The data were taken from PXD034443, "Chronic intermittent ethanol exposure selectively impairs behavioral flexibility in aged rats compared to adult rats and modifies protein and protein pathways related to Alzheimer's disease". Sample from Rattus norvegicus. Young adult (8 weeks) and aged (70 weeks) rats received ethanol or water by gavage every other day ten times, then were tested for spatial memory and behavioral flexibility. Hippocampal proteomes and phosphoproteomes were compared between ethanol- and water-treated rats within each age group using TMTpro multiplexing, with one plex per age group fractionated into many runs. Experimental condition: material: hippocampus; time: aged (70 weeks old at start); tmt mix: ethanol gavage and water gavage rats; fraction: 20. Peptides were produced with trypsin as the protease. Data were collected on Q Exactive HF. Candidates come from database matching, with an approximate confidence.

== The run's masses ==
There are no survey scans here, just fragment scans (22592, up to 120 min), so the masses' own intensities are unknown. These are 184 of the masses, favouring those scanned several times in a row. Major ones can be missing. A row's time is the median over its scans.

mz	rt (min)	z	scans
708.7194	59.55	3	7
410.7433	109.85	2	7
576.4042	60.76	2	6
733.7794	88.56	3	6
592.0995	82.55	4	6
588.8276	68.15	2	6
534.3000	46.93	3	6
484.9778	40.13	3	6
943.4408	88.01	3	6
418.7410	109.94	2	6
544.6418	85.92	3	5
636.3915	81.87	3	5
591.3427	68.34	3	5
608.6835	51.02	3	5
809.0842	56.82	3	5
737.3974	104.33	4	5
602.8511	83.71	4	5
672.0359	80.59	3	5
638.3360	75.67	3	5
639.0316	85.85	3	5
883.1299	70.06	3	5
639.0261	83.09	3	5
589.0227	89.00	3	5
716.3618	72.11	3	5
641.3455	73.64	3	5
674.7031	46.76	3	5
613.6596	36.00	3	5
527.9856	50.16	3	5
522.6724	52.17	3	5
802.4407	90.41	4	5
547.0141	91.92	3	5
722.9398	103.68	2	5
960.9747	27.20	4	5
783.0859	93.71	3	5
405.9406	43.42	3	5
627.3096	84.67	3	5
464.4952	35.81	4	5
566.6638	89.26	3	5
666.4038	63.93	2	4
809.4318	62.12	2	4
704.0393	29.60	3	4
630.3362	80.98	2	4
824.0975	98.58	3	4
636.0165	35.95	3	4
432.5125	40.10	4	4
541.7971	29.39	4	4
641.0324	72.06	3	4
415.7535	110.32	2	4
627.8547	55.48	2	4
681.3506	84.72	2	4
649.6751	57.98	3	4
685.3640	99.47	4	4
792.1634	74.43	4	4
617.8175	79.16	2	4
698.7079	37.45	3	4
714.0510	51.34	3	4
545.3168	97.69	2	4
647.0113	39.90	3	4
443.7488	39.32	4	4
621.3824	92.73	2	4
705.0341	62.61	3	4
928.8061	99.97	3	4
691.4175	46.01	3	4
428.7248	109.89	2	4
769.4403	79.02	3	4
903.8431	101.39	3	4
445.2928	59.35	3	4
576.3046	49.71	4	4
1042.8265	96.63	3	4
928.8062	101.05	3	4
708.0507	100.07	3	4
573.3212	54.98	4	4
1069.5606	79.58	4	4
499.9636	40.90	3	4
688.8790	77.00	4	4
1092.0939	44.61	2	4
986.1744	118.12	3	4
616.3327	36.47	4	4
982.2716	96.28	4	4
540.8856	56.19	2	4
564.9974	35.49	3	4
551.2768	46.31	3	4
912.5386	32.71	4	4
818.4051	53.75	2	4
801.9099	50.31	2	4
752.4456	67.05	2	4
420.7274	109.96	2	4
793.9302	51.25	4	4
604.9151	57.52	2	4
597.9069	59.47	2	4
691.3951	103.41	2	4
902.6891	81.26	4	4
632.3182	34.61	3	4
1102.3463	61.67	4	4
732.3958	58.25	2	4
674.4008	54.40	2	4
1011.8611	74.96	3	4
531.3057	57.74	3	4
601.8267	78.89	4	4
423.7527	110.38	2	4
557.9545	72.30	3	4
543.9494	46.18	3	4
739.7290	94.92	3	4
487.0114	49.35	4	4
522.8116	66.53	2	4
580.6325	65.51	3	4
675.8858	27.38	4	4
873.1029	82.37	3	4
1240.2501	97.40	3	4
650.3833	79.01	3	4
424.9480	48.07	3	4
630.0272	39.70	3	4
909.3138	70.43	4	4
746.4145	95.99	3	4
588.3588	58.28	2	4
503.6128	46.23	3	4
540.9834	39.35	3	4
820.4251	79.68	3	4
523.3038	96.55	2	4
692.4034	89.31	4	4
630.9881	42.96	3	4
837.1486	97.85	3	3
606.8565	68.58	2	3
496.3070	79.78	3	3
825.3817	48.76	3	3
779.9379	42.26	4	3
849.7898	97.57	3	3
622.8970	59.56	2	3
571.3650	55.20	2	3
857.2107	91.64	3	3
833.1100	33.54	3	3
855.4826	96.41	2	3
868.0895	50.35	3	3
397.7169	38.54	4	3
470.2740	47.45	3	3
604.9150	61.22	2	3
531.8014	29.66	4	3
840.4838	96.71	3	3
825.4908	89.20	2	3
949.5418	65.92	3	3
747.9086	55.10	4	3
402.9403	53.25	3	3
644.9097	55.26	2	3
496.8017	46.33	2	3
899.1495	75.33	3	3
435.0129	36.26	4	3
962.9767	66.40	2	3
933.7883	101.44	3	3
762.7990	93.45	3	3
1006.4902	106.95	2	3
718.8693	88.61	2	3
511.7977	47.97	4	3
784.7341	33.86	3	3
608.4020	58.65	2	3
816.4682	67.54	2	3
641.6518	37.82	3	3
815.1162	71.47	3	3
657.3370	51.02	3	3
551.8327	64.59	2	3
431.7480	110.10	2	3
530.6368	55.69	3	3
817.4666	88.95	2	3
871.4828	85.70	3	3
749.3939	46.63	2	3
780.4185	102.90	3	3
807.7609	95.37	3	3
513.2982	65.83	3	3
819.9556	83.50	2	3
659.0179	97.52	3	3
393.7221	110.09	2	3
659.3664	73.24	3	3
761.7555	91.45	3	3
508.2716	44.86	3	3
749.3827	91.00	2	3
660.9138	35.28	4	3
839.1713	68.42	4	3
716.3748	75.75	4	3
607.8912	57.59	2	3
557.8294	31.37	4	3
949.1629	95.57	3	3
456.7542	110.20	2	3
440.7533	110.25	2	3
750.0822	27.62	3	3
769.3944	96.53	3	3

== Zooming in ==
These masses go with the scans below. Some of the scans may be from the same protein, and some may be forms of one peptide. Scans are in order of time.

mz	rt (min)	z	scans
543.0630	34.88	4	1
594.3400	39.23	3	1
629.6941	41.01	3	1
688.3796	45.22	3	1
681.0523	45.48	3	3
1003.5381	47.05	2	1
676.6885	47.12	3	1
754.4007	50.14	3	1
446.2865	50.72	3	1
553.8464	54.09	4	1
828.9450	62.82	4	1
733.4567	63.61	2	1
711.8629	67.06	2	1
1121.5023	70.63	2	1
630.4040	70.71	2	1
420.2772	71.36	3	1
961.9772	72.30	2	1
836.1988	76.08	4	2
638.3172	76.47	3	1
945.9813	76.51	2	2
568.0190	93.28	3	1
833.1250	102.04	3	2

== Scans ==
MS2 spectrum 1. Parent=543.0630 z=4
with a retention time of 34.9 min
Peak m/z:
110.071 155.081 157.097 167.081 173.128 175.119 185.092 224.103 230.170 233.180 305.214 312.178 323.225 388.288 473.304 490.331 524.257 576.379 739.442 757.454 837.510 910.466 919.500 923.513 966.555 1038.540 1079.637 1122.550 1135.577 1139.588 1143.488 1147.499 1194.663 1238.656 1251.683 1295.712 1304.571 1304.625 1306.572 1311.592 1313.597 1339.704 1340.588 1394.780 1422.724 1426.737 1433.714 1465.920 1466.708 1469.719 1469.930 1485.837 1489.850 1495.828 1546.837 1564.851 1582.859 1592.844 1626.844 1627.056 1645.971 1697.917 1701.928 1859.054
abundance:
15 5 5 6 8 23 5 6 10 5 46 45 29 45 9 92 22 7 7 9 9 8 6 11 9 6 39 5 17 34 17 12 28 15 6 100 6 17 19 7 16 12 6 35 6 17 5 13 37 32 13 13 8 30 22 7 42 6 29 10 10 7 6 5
Peptide call: [+304.2071]-KGPSTVTDLEETK[+304.2071]R (65%) or K[+304.2071]GPSTVTDLEETK[+304.2071]R (30%)
Matched peaks (first sequence):
y8: 1295.712
b2: 490.331
tag ion: 305.214
y11: 1582.859
y6: 1079.637
y9: 1394.780
y10: 1495.828
y7: 1194.663
y1: 175.119
y4: 837.510
y5: 966.555
b5-18: 757.454
b2-17: 473.304
y11-18: 1564.851

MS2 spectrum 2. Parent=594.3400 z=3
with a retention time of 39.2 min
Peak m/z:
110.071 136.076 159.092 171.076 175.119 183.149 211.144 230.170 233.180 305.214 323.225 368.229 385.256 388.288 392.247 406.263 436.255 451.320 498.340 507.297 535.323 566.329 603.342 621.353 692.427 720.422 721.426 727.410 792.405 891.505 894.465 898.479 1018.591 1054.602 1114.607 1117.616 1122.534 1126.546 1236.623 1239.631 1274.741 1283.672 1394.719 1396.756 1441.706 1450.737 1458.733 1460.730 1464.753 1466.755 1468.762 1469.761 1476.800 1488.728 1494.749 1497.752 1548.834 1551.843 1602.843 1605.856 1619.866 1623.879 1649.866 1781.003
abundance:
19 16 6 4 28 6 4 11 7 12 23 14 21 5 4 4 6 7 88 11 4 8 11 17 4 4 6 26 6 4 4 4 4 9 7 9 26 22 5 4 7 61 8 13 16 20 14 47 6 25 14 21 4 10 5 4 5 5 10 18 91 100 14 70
Peptide call: [+304.2071]-SDK[+304.2071]DNDIPIR (99%)
Matched peaks:
y4: 498.340
precursor: 1781.003
b6: 1283.672
y1: 175.119
y6: 727.410
y3: 385.256
y3-17: 368.229
b7: 1396.756
tag ion: 305.214
b4: 1054.602
y8: 1274.741
b1: 392.247

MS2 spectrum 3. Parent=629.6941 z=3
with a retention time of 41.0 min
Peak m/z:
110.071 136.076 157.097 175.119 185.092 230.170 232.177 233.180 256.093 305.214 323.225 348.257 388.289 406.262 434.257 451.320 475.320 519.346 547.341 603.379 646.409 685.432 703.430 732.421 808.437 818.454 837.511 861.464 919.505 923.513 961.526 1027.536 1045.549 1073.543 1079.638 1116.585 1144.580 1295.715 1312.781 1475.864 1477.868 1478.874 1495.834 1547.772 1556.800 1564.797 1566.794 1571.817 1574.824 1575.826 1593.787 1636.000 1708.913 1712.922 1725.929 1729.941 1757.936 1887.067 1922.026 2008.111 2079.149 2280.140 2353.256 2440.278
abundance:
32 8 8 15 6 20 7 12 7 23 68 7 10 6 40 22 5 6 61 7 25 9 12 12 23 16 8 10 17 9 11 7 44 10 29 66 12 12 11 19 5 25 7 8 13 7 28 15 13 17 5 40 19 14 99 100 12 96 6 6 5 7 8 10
Peptide call: [+304.2071]-STVTDLEETK[+304.2071]R (60%) or something else (40%)
Matched peaks:
precursor: 1887.067
y6: 1079.638
tag ion: 305.214
b5: 808.437
y1: 175.119
y8: 1295.715
y4: 837.511
y10: 1495.834

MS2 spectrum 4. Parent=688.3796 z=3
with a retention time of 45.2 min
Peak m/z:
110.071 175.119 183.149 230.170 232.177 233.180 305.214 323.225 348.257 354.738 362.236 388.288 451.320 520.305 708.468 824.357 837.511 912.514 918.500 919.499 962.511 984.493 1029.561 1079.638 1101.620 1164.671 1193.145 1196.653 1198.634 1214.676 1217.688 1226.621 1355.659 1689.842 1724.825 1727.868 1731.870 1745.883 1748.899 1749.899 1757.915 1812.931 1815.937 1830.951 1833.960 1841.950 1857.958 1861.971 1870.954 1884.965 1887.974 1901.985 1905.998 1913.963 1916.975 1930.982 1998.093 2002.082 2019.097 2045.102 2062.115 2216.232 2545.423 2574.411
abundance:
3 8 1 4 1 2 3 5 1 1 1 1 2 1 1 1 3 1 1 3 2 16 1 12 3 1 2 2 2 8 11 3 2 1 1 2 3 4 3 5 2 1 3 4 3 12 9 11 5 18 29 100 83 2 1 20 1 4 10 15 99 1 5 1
Peptide call: [+304.2071]-GPSTVTDLEETK[+304.2071]R, carrying a sodium ion in place of a proton (+21.982 Da) at an undetermined site (40%) or something else (60%)
Matched peaks:
b7: 984.493
y6: 1079.638
y1: 175.119
y4: 837.511
b9: 1226.621
tag ion: 305.214
b10: 1355.659
y7-18: 1198.634
b1: 362.236
y3: 708.468
y3^2+: 354.738

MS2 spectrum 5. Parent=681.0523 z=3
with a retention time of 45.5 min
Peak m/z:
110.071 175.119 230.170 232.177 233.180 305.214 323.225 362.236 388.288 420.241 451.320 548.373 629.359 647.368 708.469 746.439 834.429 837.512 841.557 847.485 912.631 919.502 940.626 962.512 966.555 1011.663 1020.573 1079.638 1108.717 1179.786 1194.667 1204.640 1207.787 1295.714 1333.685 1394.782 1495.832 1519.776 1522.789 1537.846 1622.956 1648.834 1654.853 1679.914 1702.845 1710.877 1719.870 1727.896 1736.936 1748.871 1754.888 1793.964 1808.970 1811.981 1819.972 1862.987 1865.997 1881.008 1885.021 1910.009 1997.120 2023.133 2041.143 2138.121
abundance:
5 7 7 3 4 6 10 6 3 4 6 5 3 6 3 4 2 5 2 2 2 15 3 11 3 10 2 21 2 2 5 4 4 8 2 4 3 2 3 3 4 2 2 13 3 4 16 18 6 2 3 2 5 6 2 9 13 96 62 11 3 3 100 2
Peptide call: [+304.2071]-GPSTVTDLEETK[+304.2071]R (99%)
Matched peaks:
precursor: 2041.143
y6: 1079.638
y12: 1679.914
b7: 962.512
y8: 1295.714
y1: 175.119
b4: 647.368
b1: 362.236
tag ion: 305.214
y4: 837.512
y7: 1194.667
y9: 1394.782
b5: 746.439
b9: 1204.640
y3: 708.469
y5: 966.555
b4-18: 629.359
y10: 1495.832
b6: 847.485
b10: 1333.685

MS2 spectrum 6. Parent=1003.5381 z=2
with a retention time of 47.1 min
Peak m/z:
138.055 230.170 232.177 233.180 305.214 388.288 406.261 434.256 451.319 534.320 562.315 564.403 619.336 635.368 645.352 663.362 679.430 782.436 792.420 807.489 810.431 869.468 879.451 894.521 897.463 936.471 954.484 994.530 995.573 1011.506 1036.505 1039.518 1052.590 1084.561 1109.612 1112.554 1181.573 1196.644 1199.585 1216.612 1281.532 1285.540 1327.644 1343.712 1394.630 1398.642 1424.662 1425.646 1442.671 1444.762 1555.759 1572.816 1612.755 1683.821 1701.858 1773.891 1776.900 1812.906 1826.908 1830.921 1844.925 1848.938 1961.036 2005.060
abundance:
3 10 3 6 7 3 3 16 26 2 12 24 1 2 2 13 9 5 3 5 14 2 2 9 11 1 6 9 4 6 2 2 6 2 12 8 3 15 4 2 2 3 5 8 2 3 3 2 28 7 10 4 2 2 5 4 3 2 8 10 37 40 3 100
Peptide call: [+304.2071]-EQTFSGGTSQDIK[+304.2071] (99%)
Matched peaks:
b11: 1442.671
y1: 451.319
y2: 564.403
b1: 434.256
y9: 1196.644
b4: 810.431
b3: 663.362
y8: 1109.612
b2: 562.315
b5: 897.463
b12: 1555.759
y3: 679.430
y5: 894.521
precursor-18^2+: 994.530
b8: 1112.554
y10: 1343.712
tag ion: 305.214
y11: 1444.762
b7: 1011.506
y7: 1052.590
b6: 954.484
y4: 807.489
a4: 782.436
b10: 1327.644
y12: 1572.816
b9: 1199.585
y6: 995.573
b4-18: 792.420
b9-18: 1181.573
a1: 406.261
b11-18: 1424.662
b3-18: 645.352
a2: 534.320
a3: 635.368
a8: 1084.561
b5-18: 879.451
a5: 869.468
b11-17: 1425.646
b6-18: 936.471

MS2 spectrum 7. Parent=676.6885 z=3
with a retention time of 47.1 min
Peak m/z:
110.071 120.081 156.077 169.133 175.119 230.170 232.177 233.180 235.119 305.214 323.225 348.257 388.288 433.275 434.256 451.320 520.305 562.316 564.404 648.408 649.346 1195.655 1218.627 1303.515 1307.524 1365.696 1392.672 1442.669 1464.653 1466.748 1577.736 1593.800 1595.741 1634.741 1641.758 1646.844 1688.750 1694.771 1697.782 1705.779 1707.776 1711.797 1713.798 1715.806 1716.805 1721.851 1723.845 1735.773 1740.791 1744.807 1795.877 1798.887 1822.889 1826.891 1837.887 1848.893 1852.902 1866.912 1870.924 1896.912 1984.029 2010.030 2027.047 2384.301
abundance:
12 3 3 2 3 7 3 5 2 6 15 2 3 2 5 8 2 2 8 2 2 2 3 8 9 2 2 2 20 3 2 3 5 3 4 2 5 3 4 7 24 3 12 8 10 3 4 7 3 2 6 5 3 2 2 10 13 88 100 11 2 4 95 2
Peptide call: [+304.2071]-EQTFSGGTSQDIK[+304.2071] with a sodium ion in place of a proton (+21.982 Da) (unlocalised) (40%) or something else (60%)
Matched peaks:
b11: 1464.653
y1: 451.320
y2: 564.404
tag ion: 305.214
b1: 434.256
immonium F: 120.081
y9: 1218.627
y11: 1466.748
b12: 1577.736
b2: 562.316
y10: 1365.696

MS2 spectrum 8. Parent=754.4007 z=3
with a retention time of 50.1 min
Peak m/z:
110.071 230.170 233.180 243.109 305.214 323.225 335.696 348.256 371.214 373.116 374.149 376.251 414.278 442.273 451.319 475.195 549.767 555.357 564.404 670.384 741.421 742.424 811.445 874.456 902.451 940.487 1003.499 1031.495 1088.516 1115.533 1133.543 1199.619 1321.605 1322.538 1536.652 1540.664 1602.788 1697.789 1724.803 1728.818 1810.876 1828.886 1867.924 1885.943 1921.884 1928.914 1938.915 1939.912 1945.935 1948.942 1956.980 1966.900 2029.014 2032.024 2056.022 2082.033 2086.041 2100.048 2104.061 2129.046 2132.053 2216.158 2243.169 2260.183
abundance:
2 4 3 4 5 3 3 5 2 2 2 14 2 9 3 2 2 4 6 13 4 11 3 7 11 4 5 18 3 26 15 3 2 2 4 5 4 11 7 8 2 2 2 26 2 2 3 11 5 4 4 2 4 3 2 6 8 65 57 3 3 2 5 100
Peptide call: none found

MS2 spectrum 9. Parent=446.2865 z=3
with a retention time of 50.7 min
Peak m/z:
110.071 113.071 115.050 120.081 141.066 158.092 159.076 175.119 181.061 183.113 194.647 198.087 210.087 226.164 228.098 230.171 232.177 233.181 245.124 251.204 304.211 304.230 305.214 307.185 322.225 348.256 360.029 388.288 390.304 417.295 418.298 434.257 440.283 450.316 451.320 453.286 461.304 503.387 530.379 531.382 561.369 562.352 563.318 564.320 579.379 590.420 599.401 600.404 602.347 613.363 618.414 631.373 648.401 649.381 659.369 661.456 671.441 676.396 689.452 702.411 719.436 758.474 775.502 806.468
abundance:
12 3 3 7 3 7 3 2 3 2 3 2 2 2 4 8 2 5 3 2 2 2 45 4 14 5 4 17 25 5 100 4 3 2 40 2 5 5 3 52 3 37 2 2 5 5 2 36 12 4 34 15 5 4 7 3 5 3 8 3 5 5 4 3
Peptide call: [+304.2071]-LLSAS[-18.0106]QK[+304.2071] (90%)
Matched peaks:
b1: 418.298
b2: 531.382
tag ion: 305.214
y1: 451.320
y2-17: 562.352
b3-18: 600.404
b3: 618.414
a1: 390.304
y3-17: 631.373
b4: 689.452
b4-18: 671.441
a2: 503.387
b5: 758.474
y2: 579.379
y4: 719.436
y3: 648.401
a3: 590.420
int(SAS[-18.0106]): 228.098
y4-17: 702.411
y5: 806.468
int(SA): 159.076
int(AS[-18.0106]): 141.066
y2-18: 561.369
a4: 661.456
int(AS[-18.0106]-28): 113.071
precursor-18^3+: 440.283
int(SAS[-18.0106]-18): 210.087
y1^2+: 226.164
int(S[-18.0106]Q): 198.087

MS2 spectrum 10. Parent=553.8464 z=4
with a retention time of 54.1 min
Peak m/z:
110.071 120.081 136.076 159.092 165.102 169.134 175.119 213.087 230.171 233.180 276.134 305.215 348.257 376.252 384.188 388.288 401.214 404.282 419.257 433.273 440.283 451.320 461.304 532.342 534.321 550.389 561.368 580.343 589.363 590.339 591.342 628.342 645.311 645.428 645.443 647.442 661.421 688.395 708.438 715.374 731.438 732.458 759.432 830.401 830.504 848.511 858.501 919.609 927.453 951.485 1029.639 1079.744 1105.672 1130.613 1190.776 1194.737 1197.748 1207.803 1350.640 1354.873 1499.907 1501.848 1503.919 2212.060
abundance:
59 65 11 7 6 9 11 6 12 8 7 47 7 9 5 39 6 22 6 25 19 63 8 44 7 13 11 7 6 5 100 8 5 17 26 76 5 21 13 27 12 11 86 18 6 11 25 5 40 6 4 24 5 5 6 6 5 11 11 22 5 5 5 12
Peptide call: [+304.2071]-ATGGPAVFQK[+304.2071]PVK[+304.2071] (98%)
Matched peaks:
b4: 591.342
b6: 759.432
y3: 647.442
immonium F: 120.081
y1: 451.320
tag ion: 305.215
b7: 858.501
y4: 1079.744
y6: 1354.873
b5: 688.395
int(FQK[+304.2071]): 708.438
y2: 550.389
a6: 731.438
y5: 1207.803
int(QK[+304.2071]): 561.368
b1: 376.252
b3: 534.321
a1: 348.257
int(FQ): 276.134
y5-17: 1190.776
a7: 830.504

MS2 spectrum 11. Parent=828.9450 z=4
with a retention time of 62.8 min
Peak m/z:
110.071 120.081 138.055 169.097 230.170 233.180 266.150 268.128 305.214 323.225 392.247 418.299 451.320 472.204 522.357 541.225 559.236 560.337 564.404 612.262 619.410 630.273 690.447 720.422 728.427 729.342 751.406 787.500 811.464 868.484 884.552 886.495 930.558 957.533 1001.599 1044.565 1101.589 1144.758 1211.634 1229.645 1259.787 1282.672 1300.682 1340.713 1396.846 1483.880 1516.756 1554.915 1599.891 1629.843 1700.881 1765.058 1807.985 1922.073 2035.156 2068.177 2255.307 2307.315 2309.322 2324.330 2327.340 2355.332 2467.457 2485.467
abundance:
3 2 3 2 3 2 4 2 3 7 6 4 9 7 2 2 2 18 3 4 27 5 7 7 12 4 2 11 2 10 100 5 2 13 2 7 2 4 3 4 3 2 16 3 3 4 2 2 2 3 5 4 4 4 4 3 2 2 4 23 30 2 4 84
Peptide call: [+304.2071]-SPAPATGASGQASELAPSTADSAVPPAPAK[+304.2071] (99%)
Matched peaks:
y6: 884.552
y3: 619.410
b3: 560.337
b12: 1300.682
b8: 957.533
b5: 728.427
y5: 787.500
b7-18: 868.484
y1: 451.320
int(PSTAD): 472.204
y4: 690.447
b9: 1044.565
b1: 392.247
b16: 1700.881
b7: 886.495
b11: 1229.645
int(PAP): 266.150
tag ion: 305.214
b15: 1629.843
b11-18: 1211.634
int(PA): 169.097
b10: 1101.589
b14: 1516.756
y2: 522.357
b12-18: 1282.672
int(PSTADS): 559.236
b6-18: 811.464

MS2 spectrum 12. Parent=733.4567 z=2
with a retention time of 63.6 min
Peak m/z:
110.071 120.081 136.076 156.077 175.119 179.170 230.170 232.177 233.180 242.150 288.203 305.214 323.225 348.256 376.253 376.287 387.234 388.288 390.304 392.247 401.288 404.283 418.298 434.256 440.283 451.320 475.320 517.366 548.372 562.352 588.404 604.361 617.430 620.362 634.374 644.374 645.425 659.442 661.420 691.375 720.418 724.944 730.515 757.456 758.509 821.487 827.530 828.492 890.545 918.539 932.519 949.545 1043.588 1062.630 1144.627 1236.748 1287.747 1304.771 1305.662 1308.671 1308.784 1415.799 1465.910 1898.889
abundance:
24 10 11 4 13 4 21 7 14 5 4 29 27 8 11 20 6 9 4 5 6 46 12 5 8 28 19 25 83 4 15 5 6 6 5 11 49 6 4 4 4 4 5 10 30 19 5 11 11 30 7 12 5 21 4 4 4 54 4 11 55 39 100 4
Peptide call: [+304.2071]-VLQIC[+57.0215]PK[+304.2071] (99%)
Matched peaks:
precursor: 1465.910
y2: 548.372
b3: 645.425
b1: 404.283
b4: 758.509
b5: 918.539
tag ion: 305.214
y1: 451.320
b2: 517.366
y6: 1062.630
a1: 376.287
y4: 821.487
y5: 949.545
a5: 890.545
y5-17: 932.519
a3: 617.430
a4: 730.515
y3-17: 691.375
precursor-17^2+: 724.944

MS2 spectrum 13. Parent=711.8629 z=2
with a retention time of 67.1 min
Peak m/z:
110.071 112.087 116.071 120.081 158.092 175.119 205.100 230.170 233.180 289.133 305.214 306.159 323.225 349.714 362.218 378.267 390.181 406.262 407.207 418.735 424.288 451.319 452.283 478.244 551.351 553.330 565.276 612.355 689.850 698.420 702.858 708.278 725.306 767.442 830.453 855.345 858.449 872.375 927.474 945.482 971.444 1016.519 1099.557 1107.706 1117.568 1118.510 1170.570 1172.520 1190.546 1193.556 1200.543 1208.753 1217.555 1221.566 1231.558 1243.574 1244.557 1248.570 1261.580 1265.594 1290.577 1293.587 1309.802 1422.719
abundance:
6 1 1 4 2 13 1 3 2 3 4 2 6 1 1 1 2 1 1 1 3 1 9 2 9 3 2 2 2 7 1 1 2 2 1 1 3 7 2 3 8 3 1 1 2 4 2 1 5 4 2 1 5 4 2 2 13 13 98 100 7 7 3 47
Peptide call: [+304.2071]-FVFC[+57.0215]SATMR (99%)
Matched peaks:
precursor: 1422.719
y1: 175.119
b2: 551.351
b1: 452.283
y8: 971.444
b3: 698.420
y7: 872.375
immonium F: 120.081
tag ion: 305.214
b4: 858.449
a1: 424.288
b6: 1016.519
y2-17: 289.133
b5: 945.482
y5: 565.276
y6: 725.306
y1-17: 158.092
b7: 1117.568
y2: 306.159
b5-18: 927.474
y3-17: 390.181
y4: 478.244
b7-18: 1099.557
immonium R-17: 112.087
y6-17: 708.278
precursor-18^2+: 702.858
a4: 830.453
y7-17: 855.345
y3: 407.207

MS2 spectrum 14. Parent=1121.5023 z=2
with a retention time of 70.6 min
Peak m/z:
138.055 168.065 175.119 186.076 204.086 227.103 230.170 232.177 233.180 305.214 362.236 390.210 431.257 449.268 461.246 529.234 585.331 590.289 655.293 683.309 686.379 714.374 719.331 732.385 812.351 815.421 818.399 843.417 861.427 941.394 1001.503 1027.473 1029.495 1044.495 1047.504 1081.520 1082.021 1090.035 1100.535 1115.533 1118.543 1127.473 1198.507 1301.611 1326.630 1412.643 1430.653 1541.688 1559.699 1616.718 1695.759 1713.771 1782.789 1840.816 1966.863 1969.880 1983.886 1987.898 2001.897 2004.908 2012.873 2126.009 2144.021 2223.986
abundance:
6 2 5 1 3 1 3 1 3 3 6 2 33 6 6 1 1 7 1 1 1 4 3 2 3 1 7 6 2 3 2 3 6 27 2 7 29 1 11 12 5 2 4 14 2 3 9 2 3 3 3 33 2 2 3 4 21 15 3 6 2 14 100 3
Peptide call: [+304.2071]-GS[+79.9663]PGEEWAPEVEEASQR (99%)
Matched peaks:
y15: 1713.771
b2-98: 431.257
y9: 1044.495
y11: 1301.611
y10: 1115.533
b8-98: 1100.535
y12: 1430.653
y7: 818.399
y5: 590.289
y4: 461.246
b6-98: 843.417
b1: 362.236
b7-98: 1029.495
y1: 175.119
b8: 1198.507
b5-98: 714.374
b5: 812.351
y6: 719.331
b6: 941.394
y12-18: 1412.643
tag ion: 305.214
y13: 1559.699
y15-18: 1695.759
y9-17: 1027.473
y14: 1616.718
y16-98: 1782.789
b7: 1127.473
y13-18: 1541.688
b10-98: 1326.630
y3: 390.210
b2: 529.234
int(PE): 227.103
b4-98: 585.331
int(PEVEEA): 655.293
b4: 683.309

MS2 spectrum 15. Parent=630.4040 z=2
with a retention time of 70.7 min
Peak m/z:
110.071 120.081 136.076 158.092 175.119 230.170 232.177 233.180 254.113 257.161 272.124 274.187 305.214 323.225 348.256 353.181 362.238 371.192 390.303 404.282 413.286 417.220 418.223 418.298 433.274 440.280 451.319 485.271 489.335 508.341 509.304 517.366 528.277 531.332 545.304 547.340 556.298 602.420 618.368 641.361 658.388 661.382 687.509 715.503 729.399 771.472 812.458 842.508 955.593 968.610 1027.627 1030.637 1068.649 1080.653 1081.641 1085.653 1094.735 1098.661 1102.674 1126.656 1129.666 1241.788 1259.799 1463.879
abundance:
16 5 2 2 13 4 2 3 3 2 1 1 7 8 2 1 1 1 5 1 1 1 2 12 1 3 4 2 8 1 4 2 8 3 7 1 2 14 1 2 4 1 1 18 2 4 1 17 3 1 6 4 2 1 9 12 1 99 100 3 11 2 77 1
Peptide call: [+304.2071]-IALLPSSVR (99%)
Matched peaks:
precursor: 1259.799
b4: 715.503
y8: 842.508
b3: 602.420
y1: 175.119
b1: 418.298
y5-17: 528.277
b2: 489.335
y5: 545.304
tag ion: 305.214
a1: 390.303
y7: 771.472
y6: 658.388
int(PSS-18): 254.113
y1-17: 158.092
y6-17: 641.361
y2-17: 257.161
y2: 274.187
a4: 687.509
b7-18: 968.610
int(PSS): 272.124
int(PSSV): 371.192

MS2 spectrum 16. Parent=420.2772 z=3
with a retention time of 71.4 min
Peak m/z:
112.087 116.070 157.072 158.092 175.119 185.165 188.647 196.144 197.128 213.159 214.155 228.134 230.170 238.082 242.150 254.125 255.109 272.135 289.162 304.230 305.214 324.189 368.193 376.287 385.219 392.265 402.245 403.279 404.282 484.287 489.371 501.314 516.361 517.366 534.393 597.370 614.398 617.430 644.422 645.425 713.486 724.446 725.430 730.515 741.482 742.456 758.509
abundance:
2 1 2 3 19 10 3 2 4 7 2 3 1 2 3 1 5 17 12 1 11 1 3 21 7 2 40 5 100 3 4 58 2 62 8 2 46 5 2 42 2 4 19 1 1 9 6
Peptide call: [+304.2071]-VIQIVINR (99%)
Matched peaks:
b1: 404.282
b2: 517.366
y4: 501.314
y5: 614.398
b3: 645.425
y3: 402.245
a1: 376.287
y1: 175.119
y6-17: 725.430
y2-17: 272.135
y2: 289.162
tag ion: 305.214
int(IV-28): 185.165
y6: 742.456
int(IV): 213.159
y3-17: 385.219
b4: 758.509
a3: 617.430
a2: 489.371
y1-17: 158.092
y4-17: 484.287
int(IQ): 242.150
int(IN): 228.134
y5-17: 597.370
immonium R-17: 112.087
int(IQ-28): 214.155
a4: 730.515
b4-17: 741.482

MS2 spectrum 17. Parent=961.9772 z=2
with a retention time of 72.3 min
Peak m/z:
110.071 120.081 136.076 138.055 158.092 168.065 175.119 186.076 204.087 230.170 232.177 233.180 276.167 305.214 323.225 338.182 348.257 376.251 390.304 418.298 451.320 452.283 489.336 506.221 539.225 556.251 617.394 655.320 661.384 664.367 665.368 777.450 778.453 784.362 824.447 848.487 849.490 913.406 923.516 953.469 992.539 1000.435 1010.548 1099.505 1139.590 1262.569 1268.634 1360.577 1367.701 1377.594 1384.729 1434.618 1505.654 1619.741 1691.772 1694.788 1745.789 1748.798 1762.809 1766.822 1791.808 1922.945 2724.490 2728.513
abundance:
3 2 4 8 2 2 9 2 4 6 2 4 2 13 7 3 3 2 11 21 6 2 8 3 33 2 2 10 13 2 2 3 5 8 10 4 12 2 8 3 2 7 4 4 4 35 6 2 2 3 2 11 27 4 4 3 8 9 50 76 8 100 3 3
Peptide call: [+304.2071]-IAGDYVSEEVW[+31.9898]YR (90%)
Matched peaks:
precursor: 1922.945
y9: 1262.569
y3-17: 539.225
y12: 1505.654
b1: 418.298
tag ion: 305.214
b4: 661.384
y11: 1434.618
a1: 390.304
b5: 824.447
y4: 655.320
y1: 175.119
y5: 784.362
b2: 489.336
b6: 923.516
y7: 1000.435
b9: 1268.634
immonium Y: 136.076
y8: 1099.505
b7: 1010.548
b8: 1139.590
y10: 1377.594
y2: 338.182
precursor-17^2+: 953.469
b7-18: 992.539
b10: 1367.701
y1-17: 158.092
y10-17: 1360.577
y3: 556.251
y6: 913.406

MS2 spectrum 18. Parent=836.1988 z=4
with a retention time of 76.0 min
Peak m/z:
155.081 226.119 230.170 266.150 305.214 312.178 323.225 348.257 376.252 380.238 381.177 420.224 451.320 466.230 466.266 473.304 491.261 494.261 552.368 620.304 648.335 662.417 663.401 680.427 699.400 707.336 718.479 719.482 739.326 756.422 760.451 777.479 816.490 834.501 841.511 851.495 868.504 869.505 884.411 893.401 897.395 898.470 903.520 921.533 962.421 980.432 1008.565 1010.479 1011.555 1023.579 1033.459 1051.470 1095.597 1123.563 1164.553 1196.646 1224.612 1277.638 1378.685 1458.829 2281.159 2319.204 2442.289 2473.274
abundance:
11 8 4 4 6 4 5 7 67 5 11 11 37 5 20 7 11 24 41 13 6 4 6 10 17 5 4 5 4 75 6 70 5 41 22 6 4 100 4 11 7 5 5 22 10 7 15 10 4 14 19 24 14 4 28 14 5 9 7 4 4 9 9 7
Peptide call: [+304.2071]-APPEGLPGPPAAESGESALLTSSSGPQTK[+304.2071] (99%)
Matched peaks:
b6: 869.505
b5: 756.422
y4: 777.479
b1: 376.252
y5: 834.501
y2: 552.368
y1: 451.320
int(PPEGL): 494.261
y6: 921.533
a6: 841.511
b4: 699.400
y7: 1008.565
b8: 1023.579
y9: 1196.646
y8: 1095.597
int(PGPPA): 420.224
int(PG): 155.081
int(PGPPAA): 491.261
int(PPEG): 381.177
y3: 680.427
y21: 2319.204
int(PQ): 226.119
b2: 473.304
y23: 2473.274
a1: 348.257
y4-17: 760.451
tag ion: 305.214
b6-18: 851.495
y3-17: 663.401
y5-18: 816.490
int(PPAAE): 466.230
y4-18^2+: 380.238
y6-18: 903.520
int(PPA): 266.150
y3-18: 662.417

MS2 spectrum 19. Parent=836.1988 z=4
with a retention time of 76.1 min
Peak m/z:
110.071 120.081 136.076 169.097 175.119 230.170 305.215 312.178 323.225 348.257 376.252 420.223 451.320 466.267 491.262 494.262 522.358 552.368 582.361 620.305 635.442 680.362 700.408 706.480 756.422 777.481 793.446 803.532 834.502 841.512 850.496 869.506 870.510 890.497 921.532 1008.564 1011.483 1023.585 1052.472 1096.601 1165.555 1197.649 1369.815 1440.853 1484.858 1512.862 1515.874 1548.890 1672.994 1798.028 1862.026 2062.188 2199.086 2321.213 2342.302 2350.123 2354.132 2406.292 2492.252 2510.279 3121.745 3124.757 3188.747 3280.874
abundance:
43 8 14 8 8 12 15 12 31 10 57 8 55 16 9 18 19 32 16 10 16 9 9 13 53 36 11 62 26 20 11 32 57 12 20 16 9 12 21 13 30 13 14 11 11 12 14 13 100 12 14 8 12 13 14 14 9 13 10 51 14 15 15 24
The same precursor as scan 18 and at about the same time. Shared peaks include scan 18's b6, b8, y1, y2, y4, y5, y6 and y7.
Peptide call: [+304.2071]-APPEGLPGPPAAESGESALLTSSSGPQTK[+304.2071] (90%)
Matched peaks:
b1: 376.252
y1: 451.320
b5: 756.422
y4: 777.481
y2: 552.368
b6: 869.506
y5: 834.502
a6: 841.512
y6: 921.532
int(PPEGL): 494.262
y7: 1008.564
tag ion: 305.215
b8: 1023.585
a1: 348.257
int(PGPPAA): 491.262
int(PGPPA): 420.223

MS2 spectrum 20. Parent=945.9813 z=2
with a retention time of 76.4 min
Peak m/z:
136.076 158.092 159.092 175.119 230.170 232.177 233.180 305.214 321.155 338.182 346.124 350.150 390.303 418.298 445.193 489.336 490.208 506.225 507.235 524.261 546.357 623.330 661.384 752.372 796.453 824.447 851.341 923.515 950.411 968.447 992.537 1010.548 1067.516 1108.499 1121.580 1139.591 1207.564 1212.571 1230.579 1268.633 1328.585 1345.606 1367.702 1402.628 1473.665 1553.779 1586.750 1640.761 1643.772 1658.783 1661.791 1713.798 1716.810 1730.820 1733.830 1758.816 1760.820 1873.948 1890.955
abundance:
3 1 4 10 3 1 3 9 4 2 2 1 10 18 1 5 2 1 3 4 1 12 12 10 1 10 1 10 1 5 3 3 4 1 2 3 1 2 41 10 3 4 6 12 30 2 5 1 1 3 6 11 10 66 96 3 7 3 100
Against scan 17, the neutral mass is about 31.99 Da lighter. Shared peaks include that scan's b5, b6, b7, b8, b9, b10, y1 and y2. Moved by the same mass: scan 17's y3 to 524.261, y4 to 623.330, y5 to 752.372, y7 to 968.447, y8 to 1067.516.
Peptide call: [+304.2071]-IAGDYVSEEVWYR (99%)
Matched peaks:
precursor: 1890.955
y9: 1230.579
y12: 1473.665
b1: 418.298
b4: 661.384
y4: 623.330
y11: 1402.628
a1: 390.303
y5: 752.372
b6: 923.515
b5: 824.447
b9: 1268.633
y1: 175.119
tag ion: 305.214
b10: 1367.702
b2: 489.336
y7: 968.447
y2-17: 321.155
immonium W: 159.092
y3: 524.261
y8: 1067.516
y10: 1345.606
b7: 1010.548
y3-17: 507.235
b8: 1139.591
y10-17: 1328.585
b7-18: 992.537
immonium Y: 136.076
y2: 338.182
b8-18: 1121.580
int(SEE): 346.124
b11: 1553.779
y9-18: 1212.571
y1-17: 158.092
b3: 546.357
int(VSEE): 445.193
a5: 796.453
int(WY): 350.150

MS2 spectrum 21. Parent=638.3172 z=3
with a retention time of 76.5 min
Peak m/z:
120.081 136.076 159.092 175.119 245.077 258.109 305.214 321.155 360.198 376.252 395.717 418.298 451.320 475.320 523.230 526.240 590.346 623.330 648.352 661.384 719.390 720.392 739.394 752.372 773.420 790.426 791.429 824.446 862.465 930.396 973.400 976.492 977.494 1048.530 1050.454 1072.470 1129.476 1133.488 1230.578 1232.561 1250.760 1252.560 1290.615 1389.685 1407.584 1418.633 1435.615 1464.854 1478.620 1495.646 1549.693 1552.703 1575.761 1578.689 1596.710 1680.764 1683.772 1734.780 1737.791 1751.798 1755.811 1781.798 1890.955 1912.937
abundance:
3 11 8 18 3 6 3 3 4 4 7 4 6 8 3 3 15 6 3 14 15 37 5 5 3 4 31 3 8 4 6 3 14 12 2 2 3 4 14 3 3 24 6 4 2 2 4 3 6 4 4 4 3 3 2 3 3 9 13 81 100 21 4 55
Relative to scan 20, the neutral mass is about 21.98 Da heavier. Shared peaks include scan 20's b1, b4, b5, y1, y4 and y5. Moved by the same mass: that scan's b9 to 1290.615, b10 to 1389.685, b11 to 1575.761, y9 to 1252.560, y12 to 1495.646.
Peptide call: [+304.2071]-IAGDYVSEEVWYR plus a sodium ion in place of a proton (+21.982 Da), site not determined (90%)
Matched peaks:
precursor: 1912.937
y9: 1252.560
y1: 175.119
b4: 661.384
immonium Y: 136.076
immonium W: 159.092
y4: 623.330
b9: 1290.615
y12-17: 1478.620
y7-17: 973.400
y5: 752.372
y12: 1495.646
b10: 1389.685
b1: 418.298
b5: 824.446
tag ion: 305.214
y2-17: 321.155
b11: 1575.761
y11-17: 1407.584
y8-17: 1072.470

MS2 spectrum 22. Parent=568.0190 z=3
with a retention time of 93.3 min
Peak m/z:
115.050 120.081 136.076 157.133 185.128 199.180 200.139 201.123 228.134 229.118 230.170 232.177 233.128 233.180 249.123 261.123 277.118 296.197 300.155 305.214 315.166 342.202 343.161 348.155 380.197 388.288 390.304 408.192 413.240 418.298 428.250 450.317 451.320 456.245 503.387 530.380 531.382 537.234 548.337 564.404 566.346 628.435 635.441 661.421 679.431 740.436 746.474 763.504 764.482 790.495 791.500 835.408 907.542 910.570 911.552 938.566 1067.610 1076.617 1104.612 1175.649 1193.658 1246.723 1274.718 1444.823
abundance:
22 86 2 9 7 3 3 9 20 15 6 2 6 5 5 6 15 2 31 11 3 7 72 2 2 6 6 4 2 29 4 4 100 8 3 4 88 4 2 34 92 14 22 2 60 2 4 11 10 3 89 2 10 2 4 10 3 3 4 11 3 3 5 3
Peptide call: [+304.2071]-IIPYFEALK[+304.2071] (99%)
Matched peaks:
y1: 451.320
b4: 791.500
b2: 531.382
immonium F: 120.081
y2: 564.404
b1: 418.298
y3: 635.441
int(FE): 277.118
b3: 628.435
tag ion: 305.214
a4: 763.504
y4: 764.482
b5: 938.566
int(AL-28): 157.133
int(AL): 185.128
int(PY-28): 233.128
int(PY): 261.123
a1: 390.304
int(FE-28): 249.123
int(PYFE): 537.234
y4-18: 746.474
int(PYF): 408.192
y5: 911.552
a2: 503.387
b6: 1067.610
int(FEA): 348.155
immonium Y: 136.076
a5: 910.570

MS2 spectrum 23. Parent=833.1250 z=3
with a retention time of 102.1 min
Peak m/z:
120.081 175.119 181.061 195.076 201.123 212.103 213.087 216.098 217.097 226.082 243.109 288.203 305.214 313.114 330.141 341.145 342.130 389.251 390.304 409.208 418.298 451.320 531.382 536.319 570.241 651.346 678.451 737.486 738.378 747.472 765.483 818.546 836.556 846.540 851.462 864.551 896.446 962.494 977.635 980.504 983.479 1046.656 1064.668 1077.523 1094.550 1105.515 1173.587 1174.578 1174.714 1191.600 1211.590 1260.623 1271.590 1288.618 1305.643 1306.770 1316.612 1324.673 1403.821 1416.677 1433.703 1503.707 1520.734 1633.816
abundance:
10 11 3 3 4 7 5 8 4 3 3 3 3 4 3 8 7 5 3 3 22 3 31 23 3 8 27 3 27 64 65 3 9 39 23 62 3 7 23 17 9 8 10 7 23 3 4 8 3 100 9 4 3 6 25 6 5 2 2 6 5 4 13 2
Peptide call: [+304.2071]-LIFSVISQNPNELSDFTLR (99%)
Matched peaks:
y10: 1191.600
b4: 765.483
b4-18: 747.472
b5: 864.551
b5-18: 846.540
b2: 531.382
b3: 678.451
y6: 738.378
y11: 1305.643
b6: 977.635
y4: 536.319
y7: 851.462
y9: 1094.550
b1: 418.298
y8: 980.504
y13: 1520.734
y1: 175.119
b7: 1064.668
immonium F: 120.081
a5: 836.556
b7-18: 1046.656
int(PNE): 341.145
int(SQ): 216.098
y5: 651.346
y10-17: 1174.578
int(NP): 212.103
y9-17: 1077.523
y8-18: 962.494
y11-17: 1288.618
b9: 1306.770
y12-17: 1416.677
y12: 1433.703
y3: 389.251
y10-18: 1173.587
y13-17: 1503.707
int(IS): 201.123
int(SQN): 330.141
a1: 390.304
b8-18: 1174.714
tag ion: 305.214
a4: 737.486
y2: 288.203
int(QN): 243.109
y14: 1633.816
b10: 1403.821

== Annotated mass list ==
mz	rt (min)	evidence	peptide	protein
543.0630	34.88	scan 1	[+304.2071]-KGPSTVTDLEETK[+304.2071]R (site uncertain)	Ap2a2
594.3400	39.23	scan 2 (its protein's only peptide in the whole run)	[+304.2071]-SDK[+304.2071]DNDIPIR	Cdh4 (rests on one peptide)
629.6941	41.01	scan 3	[+304.2071]-STVTDLEETK[+304.2071]R (uncertain)	Ap2a2, if the peptide is right
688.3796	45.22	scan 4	[+304.2071]-GPSTVTDLEETK[+304.2071]R with a sodium ion in place of a proton (+21.982 Da) (unlocalised) (only a guess)	Ap2a2, if the peptide is right
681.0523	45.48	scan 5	[+304.2071]-GPSTVTDLEETK[+304.2071]R	Ap2a2
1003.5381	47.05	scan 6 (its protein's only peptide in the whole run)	[+304.2071]-EQTFSGGTSQDIK[+304.2071]	Thrap3 (rests on one peptide)
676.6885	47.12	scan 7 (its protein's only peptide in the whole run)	[+304.2071]-EQTFSGGTSQDIK[+304.2071] + a sodium ion in place of a proton (+21.982 Da) (site open) (only a guess)	Thrap3, if the peptide is right (rests on one peptide)
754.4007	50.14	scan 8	not assigned	-
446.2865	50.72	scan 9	[+304.2071]-LLSAS[-18.0106]QK[+304.2071]	Cox4i1
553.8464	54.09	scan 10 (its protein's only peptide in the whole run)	[+304.2071]-ATGGPAVFQK[+304.2071]PVK[+304.2071]	Brsk2 (rests on one peptide)
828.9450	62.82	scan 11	[+304.2071]-SPAPATGASGQASELAPSTADSAVPPAPAK[+304.2071]	Ncam1
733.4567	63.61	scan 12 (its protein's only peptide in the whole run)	[+304.2071]-VLQIC[+57.0215]PK[+304.2071]	Kcnh1 (rests on one peptide)
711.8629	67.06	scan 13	[+304.2071]-FVFC[+57.0215]SATMR	Scai
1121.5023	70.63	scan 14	[+304.2071]-GS[+79.9663]PGEEWAPEVEEASQR	Fmn2
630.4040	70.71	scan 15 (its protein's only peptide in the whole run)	[+304.2071]-IALLPSSVR	Pitpnc1 (rests on one peptide)
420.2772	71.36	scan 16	[+304.2071]-VIQIVINR	Ap2a2
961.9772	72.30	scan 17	[+304.2071]-IAGDYVSEEVW[+31.9898]YR	Ap2a2
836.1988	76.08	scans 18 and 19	[+304.2071]-APPEGLPGPPAAESGESALLTSSSGPQTK[+304.2071]	Fmn2
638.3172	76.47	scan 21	[+304.2071]-IAGDYVSEEVWYR with a sodium ion in place of a proton (+21.982 Da); the site is not settled	Ap2a2
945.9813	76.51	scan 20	[+304.2071]-IAGDYVSEEVWYR	Ap2a2
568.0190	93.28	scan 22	[+304.2071]-IIPYFEALK[+304.2071]	Arhgap35
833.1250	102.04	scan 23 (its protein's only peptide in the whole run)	[+304.2071]-LIFSVISQNPNELSDFTLR	Sh3bp4 (rests on one peptide)

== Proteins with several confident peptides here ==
- Scans 1, 5, 16, 17, 20 and 21: 4 peptides of AP-2 complex subunit alpha-2 (Ap2a2, P18484). These scans cover residues 451-471 and 619-632 of its 938 residues. Scans 3 and 4 may belong here too.
- Scans 14, 18 and 19: 2 peptides of Formin 2 (Fmn2, A0A8I6AUE2). These scans cover residues 345-361 and 746-774 of its 1592 residues.